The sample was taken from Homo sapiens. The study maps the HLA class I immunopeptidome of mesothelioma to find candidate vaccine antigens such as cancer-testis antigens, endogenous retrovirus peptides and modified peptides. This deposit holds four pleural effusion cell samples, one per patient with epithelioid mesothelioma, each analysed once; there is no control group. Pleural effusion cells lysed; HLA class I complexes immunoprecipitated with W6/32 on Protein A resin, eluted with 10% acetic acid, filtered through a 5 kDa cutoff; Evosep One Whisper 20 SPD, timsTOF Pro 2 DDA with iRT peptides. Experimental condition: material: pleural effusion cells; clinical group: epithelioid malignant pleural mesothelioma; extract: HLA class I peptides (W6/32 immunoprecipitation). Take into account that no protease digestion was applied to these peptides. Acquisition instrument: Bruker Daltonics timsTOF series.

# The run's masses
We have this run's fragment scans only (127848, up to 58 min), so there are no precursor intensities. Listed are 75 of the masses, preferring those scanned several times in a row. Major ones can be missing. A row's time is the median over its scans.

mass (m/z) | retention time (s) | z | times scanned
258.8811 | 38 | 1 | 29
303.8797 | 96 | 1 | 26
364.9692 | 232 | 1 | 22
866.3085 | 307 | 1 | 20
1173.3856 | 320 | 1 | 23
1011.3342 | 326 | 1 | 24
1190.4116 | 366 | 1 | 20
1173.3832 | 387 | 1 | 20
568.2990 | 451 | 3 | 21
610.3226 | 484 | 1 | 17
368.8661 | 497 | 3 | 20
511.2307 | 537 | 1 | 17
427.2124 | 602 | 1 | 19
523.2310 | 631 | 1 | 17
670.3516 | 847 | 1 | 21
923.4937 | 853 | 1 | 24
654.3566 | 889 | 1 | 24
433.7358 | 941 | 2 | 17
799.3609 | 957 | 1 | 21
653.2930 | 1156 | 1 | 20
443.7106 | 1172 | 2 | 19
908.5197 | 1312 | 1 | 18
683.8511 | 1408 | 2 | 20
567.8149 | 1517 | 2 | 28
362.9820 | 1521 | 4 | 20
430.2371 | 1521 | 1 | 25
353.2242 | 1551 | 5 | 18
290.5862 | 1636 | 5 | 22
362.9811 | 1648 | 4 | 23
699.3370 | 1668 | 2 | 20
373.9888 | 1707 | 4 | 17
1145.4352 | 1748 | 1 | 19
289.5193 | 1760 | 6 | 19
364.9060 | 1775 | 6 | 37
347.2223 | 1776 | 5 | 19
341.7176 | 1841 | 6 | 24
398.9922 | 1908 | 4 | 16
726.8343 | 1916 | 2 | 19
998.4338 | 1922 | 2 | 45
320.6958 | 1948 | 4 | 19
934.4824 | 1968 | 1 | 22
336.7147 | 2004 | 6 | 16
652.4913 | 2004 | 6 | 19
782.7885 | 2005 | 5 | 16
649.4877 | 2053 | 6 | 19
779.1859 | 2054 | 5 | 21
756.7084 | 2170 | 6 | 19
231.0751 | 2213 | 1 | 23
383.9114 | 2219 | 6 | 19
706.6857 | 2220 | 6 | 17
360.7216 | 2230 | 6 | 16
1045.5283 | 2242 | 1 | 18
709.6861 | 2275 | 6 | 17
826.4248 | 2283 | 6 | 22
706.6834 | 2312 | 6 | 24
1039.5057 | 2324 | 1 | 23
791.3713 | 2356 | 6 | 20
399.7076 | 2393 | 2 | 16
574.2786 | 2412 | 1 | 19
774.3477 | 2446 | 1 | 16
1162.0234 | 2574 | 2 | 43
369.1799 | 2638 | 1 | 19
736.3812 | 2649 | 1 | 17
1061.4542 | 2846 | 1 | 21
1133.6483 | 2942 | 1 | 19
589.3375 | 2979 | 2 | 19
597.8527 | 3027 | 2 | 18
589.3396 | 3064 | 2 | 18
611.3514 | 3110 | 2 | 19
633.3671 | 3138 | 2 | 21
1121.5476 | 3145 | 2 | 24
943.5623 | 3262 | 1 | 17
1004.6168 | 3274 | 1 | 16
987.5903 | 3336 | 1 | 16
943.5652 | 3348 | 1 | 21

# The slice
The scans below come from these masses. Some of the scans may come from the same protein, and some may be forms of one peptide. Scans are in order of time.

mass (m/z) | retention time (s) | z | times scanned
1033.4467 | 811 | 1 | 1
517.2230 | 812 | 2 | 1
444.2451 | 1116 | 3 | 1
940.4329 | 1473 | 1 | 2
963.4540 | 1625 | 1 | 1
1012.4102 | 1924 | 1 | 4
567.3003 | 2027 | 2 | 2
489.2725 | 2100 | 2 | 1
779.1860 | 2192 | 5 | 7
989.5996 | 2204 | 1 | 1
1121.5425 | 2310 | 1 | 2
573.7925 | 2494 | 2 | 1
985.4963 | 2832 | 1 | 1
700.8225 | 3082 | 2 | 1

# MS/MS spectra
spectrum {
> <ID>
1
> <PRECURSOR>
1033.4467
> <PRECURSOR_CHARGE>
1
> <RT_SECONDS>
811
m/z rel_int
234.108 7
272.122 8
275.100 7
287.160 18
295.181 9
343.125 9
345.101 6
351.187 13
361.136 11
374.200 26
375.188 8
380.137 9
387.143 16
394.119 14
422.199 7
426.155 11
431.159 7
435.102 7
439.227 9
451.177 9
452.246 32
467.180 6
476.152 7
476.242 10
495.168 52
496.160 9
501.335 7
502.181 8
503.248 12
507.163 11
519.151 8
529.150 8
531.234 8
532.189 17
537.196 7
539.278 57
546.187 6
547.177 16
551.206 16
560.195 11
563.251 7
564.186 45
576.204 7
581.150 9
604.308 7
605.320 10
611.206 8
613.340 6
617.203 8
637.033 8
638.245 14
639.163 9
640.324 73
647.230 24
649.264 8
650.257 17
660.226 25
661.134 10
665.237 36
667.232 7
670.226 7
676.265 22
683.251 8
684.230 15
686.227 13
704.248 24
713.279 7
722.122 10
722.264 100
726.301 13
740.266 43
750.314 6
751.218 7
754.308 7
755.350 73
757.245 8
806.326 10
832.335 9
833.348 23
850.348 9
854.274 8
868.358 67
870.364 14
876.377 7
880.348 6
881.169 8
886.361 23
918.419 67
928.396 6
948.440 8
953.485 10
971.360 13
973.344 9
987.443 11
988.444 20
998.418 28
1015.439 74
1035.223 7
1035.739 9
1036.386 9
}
ID: DYDTSTGKF
Conf.: very high
Identified fragments: 374.200 int(STGK), 380.137 int(YDT), 394.119 b3, 452.246 y4, 467.180 a4, 495.168 b4, 539.278 y5, 564.186 b5-H2O, 640.324 y6, 665.237 b6-H2O, 683.251 b6, 740.266 b7, 755.350 y7, 850.348 b8-H2O, 868.358 b8, 918.419 y8

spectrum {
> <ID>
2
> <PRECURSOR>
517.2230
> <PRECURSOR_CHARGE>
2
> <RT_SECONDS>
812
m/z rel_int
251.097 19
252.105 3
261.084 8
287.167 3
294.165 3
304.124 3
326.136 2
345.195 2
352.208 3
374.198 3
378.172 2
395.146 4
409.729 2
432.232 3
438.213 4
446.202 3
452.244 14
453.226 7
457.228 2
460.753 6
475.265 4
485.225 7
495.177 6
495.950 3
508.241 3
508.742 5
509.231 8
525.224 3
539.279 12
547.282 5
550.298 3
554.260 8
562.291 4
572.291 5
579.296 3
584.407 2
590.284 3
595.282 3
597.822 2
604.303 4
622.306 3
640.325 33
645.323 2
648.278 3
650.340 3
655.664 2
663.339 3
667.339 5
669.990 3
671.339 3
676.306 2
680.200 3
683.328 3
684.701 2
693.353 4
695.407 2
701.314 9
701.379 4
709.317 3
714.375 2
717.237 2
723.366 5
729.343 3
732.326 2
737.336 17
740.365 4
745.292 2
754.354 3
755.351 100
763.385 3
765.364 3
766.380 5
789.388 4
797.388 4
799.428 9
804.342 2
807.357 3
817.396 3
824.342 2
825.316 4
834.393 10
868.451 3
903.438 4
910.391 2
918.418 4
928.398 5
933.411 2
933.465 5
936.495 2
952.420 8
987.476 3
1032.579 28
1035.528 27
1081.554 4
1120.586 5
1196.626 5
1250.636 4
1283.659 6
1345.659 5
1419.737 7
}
The same neutral mass as scan 1, at another charge and at about the same time. The peaks in common include that scan's b4, y4, y5, y6, y7 and y8.
ID: DYDTSTGKF
Conf.: very high
Identified fragments: 251.097 a2, 252.105 a2 iso1, 261.084 b2-H2O, 287.167 int(TGK), 374.198 int(STGK), 378.172 y7++, 452.244 y4, 495.177 b4, 539.279 y5, 622.306 y6-H2O, 640.325 y6, 737.336 y7-H2O, 755.351 y7, 918.418 y8

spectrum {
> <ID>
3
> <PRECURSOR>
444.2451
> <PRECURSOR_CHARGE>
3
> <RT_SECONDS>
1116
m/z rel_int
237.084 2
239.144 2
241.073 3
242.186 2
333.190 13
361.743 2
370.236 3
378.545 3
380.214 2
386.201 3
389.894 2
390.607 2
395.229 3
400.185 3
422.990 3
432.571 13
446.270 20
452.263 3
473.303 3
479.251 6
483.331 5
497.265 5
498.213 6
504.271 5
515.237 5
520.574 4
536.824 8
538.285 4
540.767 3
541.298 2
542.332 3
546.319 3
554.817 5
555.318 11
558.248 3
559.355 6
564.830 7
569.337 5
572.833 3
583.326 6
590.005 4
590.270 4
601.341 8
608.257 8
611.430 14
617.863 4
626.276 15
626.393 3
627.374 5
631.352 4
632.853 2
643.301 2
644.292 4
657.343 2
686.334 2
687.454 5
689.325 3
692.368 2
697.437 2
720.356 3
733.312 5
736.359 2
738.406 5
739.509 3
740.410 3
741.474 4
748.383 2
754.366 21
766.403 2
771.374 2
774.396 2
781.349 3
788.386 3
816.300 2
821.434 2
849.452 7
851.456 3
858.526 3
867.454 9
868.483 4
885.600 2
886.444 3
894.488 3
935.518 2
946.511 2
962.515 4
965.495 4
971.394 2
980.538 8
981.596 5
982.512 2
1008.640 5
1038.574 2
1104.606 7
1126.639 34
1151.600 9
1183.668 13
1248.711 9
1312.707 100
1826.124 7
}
ID: EEEKQKLLKW
Conf.: very high
Identified fragments: 241.073 b2-H2O, 333.190 y2, 370.236 int(QKL), 386.201 int(EKQ), 446.270 y3, 483.331 int(QKLL), 498.213 b4-H2O, 515.237 int(EEKQ), 536.824 y8++, 542.332 y4-NH3, 554.817 b9-H2O++, 555.318 b9-NH3++, 559.355 y4, 601.341 y9++, 626.276 b5-H2O, 644.292 b5, 687.454 y5, 754.366 b6-H2O, 867.454 b7-H2O, 980.538 b8-H2O, 1126.639 b9, 1183.668 y9-H2O

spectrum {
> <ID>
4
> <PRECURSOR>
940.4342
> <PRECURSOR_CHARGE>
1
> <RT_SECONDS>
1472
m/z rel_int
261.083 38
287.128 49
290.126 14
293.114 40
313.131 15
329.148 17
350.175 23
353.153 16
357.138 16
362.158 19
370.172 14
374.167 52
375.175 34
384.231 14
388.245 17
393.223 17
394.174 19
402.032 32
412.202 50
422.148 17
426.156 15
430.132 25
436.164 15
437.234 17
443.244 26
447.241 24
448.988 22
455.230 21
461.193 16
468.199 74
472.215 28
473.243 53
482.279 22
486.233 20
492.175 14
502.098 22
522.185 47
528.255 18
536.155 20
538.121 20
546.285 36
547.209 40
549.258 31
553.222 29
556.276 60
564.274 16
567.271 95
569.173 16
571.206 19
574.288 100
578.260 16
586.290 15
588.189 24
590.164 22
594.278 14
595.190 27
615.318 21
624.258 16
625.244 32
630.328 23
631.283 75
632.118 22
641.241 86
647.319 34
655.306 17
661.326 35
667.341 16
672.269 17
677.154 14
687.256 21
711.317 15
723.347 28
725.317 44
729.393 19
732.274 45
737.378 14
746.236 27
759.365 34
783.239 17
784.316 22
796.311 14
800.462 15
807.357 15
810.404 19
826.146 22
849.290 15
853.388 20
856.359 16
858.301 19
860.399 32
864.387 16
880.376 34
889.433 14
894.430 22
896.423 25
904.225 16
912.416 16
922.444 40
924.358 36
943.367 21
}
ID: EMIVTGQY
Conf.: very high
Identified fragments: 261.083 b2, 287.128 int(TGQ), 374.167 b3, 455.230 b4-H2O, 468.199 y4, 473.243 b4, 546.285 a5, 549.258 y5-H2O, 556.276 b5-H2O, 567.271 y5, 574.288 b5, 631.283 b6, 759.365 b7, 922.444 precursor-H2O

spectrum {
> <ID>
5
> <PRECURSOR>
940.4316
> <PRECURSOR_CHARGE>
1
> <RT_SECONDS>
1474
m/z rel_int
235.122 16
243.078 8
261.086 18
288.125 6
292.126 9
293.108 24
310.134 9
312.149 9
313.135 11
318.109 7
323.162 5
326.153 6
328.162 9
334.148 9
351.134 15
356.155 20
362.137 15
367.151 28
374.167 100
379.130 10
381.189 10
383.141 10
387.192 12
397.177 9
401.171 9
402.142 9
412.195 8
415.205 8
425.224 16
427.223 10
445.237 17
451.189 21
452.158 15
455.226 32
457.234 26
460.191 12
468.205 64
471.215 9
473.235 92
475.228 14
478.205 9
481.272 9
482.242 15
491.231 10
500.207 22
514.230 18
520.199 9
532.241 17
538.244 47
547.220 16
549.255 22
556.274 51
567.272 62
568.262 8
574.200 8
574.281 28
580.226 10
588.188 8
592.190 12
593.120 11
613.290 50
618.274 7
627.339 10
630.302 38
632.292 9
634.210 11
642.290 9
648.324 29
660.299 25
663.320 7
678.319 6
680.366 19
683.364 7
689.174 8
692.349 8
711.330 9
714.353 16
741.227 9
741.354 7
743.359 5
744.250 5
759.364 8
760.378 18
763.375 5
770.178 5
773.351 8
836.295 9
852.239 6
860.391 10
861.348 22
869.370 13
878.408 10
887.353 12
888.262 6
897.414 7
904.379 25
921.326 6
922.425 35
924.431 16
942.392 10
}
Same precursor as scan 4 and at about the same time. Shared peaks include that scan's b2, b3, b4, b5, b7, y4 and y5.
ID: EMIVTGQY
Conf.: very high
Identified fragments: 261.086 b2, 292.126 y2-H2O, 310.134 y2, 367.151 y3, 374.167 b3, 445.237 a4, 451.189 y4-NH3, 455.226 b4-H2O, 468.205 y4, 473.235 b4, 549.255 y5-H2O, 556.274 b5-H2O, 567.272 y5, 574.281 b5, 613.290 b6-H2O, 663.320 y6-NH3, 680.366 y6, 741.354 b7-H2O, 759.364 b7, 922.425 precursor-H2O

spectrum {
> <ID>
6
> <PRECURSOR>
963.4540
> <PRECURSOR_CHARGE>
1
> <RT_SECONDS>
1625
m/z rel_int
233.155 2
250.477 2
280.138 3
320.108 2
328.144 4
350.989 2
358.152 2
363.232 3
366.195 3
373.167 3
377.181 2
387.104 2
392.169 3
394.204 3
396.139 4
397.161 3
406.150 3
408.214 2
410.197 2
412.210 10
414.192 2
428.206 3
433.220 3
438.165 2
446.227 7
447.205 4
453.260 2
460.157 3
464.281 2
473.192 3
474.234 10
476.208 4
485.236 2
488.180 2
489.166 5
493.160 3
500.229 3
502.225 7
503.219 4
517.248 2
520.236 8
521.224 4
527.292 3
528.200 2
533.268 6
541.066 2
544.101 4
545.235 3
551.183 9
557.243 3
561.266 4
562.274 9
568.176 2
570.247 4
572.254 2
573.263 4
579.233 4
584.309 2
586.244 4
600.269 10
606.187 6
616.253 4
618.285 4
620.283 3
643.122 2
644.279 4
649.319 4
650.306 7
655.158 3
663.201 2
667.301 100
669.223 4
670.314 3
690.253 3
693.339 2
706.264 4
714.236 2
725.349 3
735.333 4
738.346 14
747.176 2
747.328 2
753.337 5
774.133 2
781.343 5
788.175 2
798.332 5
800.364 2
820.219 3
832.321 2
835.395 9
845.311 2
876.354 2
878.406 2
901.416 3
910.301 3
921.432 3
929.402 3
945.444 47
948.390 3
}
ID: QPAPPSGYF
Conf.: very high
Identified fragments: 377.181 b4-NH3, 394.204 b4, 473.192 y4, 474.234 b5-NH3, 502.225 int(PPSGY), 561.266 b6-NH3, 570.247 y5, 618.285 b7-NH3, 667.301 y6, 738.346 y7, 781.343 b8-NH3, 835.395 y8, 945.444 precursor-H2O

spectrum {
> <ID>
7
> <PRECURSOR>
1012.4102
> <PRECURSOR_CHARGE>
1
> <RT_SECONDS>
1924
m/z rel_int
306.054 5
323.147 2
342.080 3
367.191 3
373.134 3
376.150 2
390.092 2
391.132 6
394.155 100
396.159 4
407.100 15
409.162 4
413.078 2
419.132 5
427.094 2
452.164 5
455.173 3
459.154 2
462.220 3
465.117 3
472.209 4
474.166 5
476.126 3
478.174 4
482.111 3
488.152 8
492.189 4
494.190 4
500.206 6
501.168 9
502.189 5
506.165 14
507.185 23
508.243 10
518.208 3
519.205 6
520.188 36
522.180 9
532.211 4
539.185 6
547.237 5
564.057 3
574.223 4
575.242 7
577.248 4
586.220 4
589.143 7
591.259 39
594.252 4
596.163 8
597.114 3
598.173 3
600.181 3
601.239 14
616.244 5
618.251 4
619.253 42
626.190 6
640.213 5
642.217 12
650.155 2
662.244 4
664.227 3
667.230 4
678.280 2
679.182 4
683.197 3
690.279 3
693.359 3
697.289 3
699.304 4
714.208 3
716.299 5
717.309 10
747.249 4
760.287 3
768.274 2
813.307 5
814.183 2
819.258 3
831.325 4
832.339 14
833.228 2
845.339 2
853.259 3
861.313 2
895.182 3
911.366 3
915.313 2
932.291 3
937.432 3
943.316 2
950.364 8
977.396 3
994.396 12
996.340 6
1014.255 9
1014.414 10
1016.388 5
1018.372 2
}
ID: DEQFVPDY
Conf.: very high
Identified fragments: 394.155 y3, 492.189 a4, 502.189 b4-H2O, 520.188 b4, 591.259 a5, 601.239 b5-H2O, 619.253 b5, 716.299 b6, 813.307 b7-H2O, 831.325 b7, 994.396 precursor-H2O

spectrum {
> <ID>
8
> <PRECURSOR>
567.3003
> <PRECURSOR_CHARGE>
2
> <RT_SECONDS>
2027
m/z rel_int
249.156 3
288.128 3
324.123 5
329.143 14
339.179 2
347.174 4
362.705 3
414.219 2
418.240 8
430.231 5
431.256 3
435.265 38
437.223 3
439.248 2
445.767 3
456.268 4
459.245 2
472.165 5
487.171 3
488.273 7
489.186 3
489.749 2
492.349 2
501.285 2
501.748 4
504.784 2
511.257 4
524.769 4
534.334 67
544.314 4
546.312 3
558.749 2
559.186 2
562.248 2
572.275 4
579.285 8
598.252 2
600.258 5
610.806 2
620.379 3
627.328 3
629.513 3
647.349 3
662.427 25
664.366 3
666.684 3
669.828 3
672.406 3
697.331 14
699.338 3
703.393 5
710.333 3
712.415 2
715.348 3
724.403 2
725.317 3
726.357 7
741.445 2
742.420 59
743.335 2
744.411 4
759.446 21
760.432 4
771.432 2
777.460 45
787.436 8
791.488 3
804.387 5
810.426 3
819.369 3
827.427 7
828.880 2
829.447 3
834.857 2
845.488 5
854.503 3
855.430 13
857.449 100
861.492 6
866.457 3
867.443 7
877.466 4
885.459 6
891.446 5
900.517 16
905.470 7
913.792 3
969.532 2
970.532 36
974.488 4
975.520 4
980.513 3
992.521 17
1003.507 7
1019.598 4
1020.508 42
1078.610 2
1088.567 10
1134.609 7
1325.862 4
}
ID: LYAYSTRLF
Conf.: high
Identified fragments: 249.156 a2, 418.240 y3-NH3, 435.265 y3, 501.748 y8-H2O++, 511.257 b4, 699.338 b6, 827.427 a7, 855.430 b7, 857.449 y7, 1003.507 y8-NH3, 1020.508 y8

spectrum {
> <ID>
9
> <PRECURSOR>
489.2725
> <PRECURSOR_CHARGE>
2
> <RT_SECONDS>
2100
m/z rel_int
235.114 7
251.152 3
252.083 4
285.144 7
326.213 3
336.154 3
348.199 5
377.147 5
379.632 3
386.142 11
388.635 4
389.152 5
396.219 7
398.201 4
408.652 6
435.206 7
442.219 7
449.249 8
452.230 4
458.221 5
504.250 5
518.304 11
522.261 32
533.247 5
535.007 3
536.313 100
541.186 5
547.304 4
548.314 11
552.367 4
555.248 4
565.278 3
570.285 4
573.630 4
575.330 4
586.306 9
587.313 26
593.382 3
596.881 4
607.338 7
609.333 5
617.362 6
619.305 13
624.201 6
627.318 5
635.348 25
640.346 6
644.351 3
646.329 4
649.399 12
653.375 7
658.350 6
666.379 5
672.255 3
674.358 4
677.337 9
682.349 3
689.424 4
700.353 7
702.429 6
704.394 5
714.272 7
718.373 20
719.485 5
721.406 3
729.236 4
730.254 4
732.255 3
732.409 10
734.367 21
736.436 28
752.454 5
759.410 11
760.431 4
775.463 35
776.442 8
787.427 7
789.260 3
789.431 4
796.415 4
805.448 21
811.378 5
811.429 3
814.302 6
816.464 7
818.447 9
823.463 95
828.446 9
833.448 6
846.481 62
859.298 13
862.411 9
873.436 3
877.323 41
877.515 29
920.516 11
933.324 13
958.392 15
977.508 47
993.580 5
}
ID: GPSSLPHLGL
Conf.: high
Identified fragments: 348.199 int(LPH), 442.219 b5, 536.313 y5, 649.399 y6, 658.350 b7-H2O, 736.436 y7, 789.431 b8, 805.448 y8-H2O, 823.463 y8, 828.446 b9-H2O, 920.516 y9

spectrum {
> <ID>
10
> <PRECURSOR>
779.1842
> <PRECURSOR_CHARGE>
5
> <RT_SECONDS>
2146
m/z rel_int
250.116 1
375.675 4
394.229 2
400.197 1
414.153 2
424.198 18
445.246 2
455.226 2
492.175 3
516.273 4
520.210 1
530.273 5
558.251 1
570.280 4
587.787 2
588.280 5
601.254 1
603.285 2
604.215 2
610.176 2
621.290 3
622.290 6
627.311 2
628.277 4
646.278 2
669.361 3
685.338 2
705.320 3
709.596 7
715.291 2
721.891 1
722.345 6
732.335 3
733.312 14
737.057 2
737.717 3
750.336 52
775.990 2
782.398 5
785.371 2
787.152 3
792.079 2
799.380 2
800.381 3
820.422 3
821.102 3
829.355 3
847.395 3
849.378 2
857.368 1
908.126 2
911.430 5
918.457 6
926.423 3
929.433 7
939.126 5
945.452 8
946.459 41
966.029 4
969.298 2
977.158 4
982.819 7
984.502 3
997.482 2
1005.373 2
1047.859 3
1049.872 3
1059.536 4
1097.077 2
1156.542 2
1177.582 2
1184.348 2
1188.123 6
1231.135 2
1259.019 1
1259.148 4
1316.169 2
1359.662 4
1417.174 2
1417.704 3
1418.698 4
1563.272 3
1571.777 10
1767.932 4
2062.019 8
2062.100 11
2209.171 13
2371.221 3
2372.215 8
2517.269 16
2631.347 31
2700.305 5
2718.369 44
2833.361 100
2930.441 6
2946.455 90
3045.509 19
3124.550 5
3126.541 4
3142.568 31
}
ID: no confident match

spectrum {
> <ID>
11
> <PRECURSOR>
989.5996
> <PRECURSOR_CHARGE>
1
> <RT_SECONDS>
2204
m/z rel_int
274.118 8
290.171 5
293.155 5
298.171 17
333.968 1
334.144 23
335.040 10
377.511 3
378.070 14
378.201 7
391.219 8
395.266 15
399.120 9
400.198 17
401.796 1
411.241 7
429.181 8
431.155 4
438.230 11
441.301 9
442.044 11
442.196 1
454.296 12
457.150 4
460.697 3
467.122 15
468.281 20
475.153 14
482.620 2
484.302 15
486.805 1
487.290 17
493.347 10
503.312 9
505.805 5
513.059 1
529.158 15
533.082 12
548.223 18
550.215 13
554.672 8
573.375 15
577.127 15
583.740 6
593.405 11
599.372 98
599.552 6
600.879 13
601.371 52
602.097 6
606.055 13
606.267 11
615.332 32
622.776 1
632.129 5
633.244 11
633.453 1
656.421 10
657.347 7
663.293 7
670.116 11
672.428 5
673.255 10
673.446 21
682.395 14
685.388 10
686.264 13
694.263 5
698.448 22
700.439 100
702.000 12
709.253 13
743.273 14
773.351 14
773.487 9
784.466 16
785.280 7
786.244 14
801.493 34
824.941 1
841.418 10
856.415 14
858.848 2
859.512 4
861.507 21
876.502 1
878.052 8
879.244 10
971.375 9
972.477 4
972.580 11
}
ID: KYVPLVTGL
Conf.: very high
Identified fragments: 290.171 y3, 468.281 int(PLVTG), 573.375 a5, 599.372 y6, 601.371 b5, 698.448 y7, 700.439 b6, 773.487 a7, 784.466 b7-NH3, 801.493 b7, 861.507 y8, 972.580 precursor-NH3

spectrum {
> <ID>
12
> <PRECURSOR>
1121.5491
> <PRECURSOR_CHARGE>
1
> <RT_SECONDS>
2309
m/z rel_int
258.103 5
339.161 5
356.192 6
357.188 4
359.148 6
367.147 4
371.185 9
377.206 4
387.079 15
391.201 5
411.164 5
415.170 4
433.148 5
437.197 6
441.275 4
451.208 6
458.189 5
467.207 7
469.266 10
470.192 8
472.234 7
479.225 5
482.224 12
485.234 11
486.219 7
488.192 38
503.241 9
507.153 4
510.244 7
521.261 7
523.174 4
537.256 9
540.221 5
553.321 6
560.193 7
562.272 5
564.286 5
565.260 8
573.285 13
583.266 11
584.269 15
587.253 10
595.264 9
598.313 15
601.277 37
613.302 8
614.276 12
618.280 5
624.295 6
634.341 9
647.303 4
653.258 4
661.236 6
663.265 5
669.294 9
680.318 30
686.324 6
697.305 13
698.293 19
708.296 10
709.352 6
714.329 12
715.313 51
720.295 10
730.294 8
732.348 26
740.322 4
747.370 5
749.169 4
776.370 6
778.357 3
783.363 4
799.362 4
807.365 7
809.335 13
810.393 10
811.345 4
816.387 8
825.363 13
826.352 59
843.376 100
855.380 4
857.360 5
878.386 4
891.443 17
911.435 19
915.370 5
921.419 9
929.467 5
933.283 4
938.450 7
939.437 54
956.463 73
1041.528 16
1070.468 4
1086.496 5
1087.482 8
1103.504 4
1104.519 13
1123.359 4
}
ID: TEQELNQIF
Conf.: very high
Identified fragments: 258.103 int(EQ), 356.192 int(LNQ), 359.148 b3, 371.185 int(QEL), 469.266 int(LNQI), 470.192 b4-H2O, 485.234 int(QELN), 488.192 b4, 521.261 y4, 573.285 a5, 583.266 b5-H2O, 584.269 b5-NH3, 601.277 b5, 634.341 y5, 697.305 b6-H2O, 698.293 b6-NH3, 715.313 b6, 825.363 b7-H2O, 826.352 b7-NH3, 843.376 b7, 891.443 y7, 938.450 b8-H2O, 939.437 b8-NH3, 956.463 b8, 1103.504 precursor-H2O, 1104.519 precursor-NH3

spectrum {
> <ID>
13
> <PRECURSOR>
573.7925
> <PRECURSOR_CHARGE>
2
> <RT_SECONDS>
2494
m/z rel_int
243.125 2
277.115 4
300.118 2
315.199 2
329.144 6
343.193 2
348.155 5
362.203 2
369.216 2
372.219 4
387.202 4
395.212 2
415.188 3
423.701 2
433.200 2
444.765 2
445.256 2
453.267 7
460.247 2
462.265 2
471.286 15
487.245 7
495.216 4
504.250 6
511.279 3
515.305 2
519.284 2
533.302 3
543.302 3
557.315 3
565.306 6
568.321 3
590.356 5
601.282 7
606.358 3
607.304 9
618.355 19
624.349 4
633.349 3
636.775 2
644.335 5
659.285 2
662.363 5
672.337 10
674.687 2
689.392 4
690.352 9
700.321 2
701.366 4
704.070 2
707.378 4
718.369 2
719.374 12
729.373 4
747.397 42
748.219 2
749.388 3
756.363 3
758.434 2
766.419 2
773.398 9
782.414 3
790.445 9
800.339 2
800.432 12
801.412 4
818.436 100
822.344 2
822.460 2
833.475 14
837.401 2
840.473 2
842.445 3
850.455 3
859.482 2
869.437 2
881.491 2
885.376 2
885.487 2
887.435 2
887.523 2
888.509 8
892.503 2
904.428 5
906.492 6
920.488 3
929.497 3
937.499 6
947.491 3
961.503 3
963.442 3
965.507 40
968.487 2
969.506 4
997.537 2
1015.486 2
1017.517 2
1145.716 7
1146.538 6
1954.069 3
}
ID: KSVGVFEAFY
Conf.: very high
Identified fragments: 277.115 int(FE), 315.199 b3, 329.144 y2, 343.193 int(SVGV), 348.155 int(FEA), 372.219 b4, 433.200 int(GVFE), 453.267 b5-H2O, 471.286 b5, 495.216 int(FEAF), 590.356 a6, 618.355 b6, 729.373 b7-H2O, 747.397 b7, 790.445 a8, 800.432 b8-H2O, 801.412 b8-NH3, 818.436 b8, 937.499 a9, 947.491 b9-H2O, 965.507 b9

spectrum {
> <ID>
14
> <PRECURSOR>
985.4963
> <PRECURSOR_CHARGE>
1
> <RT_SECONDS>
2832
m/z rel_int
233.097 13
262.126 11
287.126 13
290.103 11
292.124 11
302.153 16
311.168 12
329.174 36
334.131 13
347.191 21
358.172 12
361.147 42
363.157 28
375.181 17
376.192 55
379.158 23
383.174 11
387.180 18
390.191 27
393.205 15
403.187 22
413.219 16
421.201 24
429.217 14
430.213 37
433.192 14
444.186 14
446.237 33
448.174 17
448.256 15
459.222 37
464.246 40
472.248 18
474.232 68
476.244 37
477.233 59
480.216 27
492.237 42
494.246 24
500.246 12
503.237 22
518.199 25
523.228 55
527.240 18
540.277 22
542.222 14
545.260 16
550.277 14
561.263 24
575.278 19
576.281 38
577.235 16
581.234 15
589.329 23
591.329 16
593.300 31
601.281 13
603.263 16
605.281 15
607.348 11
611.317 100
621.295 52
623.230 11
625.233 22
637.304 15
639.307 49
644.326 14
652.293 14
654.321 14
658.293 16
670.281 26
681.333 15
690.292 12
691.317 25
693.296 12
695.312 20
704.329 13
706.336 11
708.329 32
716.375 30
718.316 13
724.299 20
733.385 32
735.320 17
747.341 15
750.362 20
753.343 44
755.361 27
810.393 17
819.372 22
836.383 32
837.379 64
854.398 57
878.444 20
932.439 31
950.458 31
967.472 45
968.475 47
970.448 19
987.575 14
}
ID: AYGSLFNTI
Conf.: very high
Identified fragments: 292.124 b3, 329.174 y3-H2O, 347.191 y3, 361.147 b4-H2O, 363.157 int(FNT), 379.158 b4, 421.201 int(YGSL), 464.246 a5, 474.232 b5-H2O, 476.244 y4-H2O, 477.233 y4-NH3, 492.237 b5, 494.246 y4, 589.329 y5-H2O, 607.348 y5, 611.317 a6, 621.295 b6-H2O, 639.307 b6, 733.385 y7-H2O, 735.320 b7-H2O, 753.343 b7, 836.383 b8-H2O, 837.379 b8-NH3, 854.398 b8, 967.472 precursor-H2O, 968.475 precursor-NH3

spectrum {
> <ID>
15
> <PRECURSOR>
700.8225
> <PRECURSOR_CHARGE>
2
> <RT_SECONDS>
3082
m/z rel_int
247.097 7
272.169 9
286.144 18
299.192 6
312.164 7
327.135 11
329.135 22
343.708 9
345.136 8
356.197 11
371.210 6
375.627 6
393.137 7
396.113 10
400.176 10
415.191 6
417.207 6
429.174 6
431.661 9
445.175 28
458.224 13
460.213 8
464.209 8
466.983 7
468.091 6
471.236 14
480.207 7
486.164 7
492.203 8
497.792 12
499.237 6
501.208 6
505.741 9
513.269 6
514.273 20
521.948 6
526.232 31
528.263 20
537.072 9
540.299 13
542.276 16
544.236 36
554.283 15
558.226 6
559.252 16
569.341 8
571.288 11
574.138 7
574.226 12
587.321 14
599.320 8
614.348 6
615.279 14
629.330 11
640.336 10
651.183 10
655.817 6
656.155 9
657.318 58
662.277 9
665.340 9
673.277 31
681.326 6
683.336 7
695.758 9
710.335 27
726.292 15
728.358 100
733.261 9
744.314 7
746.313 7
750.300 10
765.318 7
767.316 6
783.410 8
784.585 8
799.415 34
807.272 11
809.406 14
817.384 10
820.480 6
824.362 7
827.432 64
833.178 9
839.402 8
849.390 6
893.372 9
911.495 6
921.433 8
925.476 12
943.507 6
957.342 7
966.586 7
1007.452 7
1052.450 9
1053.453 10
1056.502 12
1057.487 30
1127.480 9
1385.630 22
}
ID: EEVWLAVNDYY
Conf.: very high
Identified fragments: 327.135 y2-H2O, 345.136 y2, 371.210 int(WLA), 393.137 int(NDY), 400.176 int(AVND), 415.191 int(EVW), 492.203 int(VNDY), 526.232 b4-H2O, 544.236 b4, 629.330 a5, 657.318 b5, 673.277 y5, 710.335 b6-H2O, 726.292 y6-H2O, 728.358 b6, 744.314 y6, 809.406 b7-H2O, 827.432 b7, 839.402 y7-H2O, 1056.502 b9

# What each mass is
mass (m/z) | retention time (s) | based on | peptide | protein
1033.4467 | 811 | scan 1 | DYDTSTGKF | C1QC
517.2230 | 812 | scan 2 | DYDTSTGKF | C1QC
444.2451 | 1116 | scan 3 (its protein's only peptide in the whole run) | EEEKQKLLKW | PHF21A (rests on one peptide)
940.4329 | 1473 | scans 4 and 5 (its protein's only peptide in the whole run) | EMIVTGQY | MRPL21 (rests on one peptide)
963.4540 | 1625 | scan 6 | QPAPPSGYF | PABPC1
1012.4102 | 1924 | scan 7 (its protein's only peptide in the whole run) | DEQFVPDY | ETV1 (rests on one peptide)
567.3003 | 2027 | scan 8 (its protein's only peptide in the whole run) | LYAYSTRLF | HMCN1 (rests on one peptide)
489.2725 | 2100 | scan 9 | GPSSLPHLGL | C1QC
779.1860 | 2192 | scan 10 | unknown | -
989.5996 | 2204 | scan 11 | KYVPLVTGL | FBXO38
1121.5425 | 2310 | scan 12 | TEQELNQIF | ARHGEF3
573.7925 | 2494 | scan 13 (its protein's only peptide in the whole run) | KSVGVFEAFY | VPS26C (rests on one peptide)
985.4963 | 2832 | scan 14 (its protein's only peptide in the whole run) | AYGSLFNTI | KYAT3 (rests on one peptide)
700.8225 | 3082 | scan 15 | EEVWLAVNDYY | C1QC

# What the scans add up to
- Scans 1, 2, 9 and 15: 3 peptides of Complement C1q subcomponent subunit C (C1QC, P02747). These scans cover residues 4-13, 150-158 and 215-225 of its 245 residues.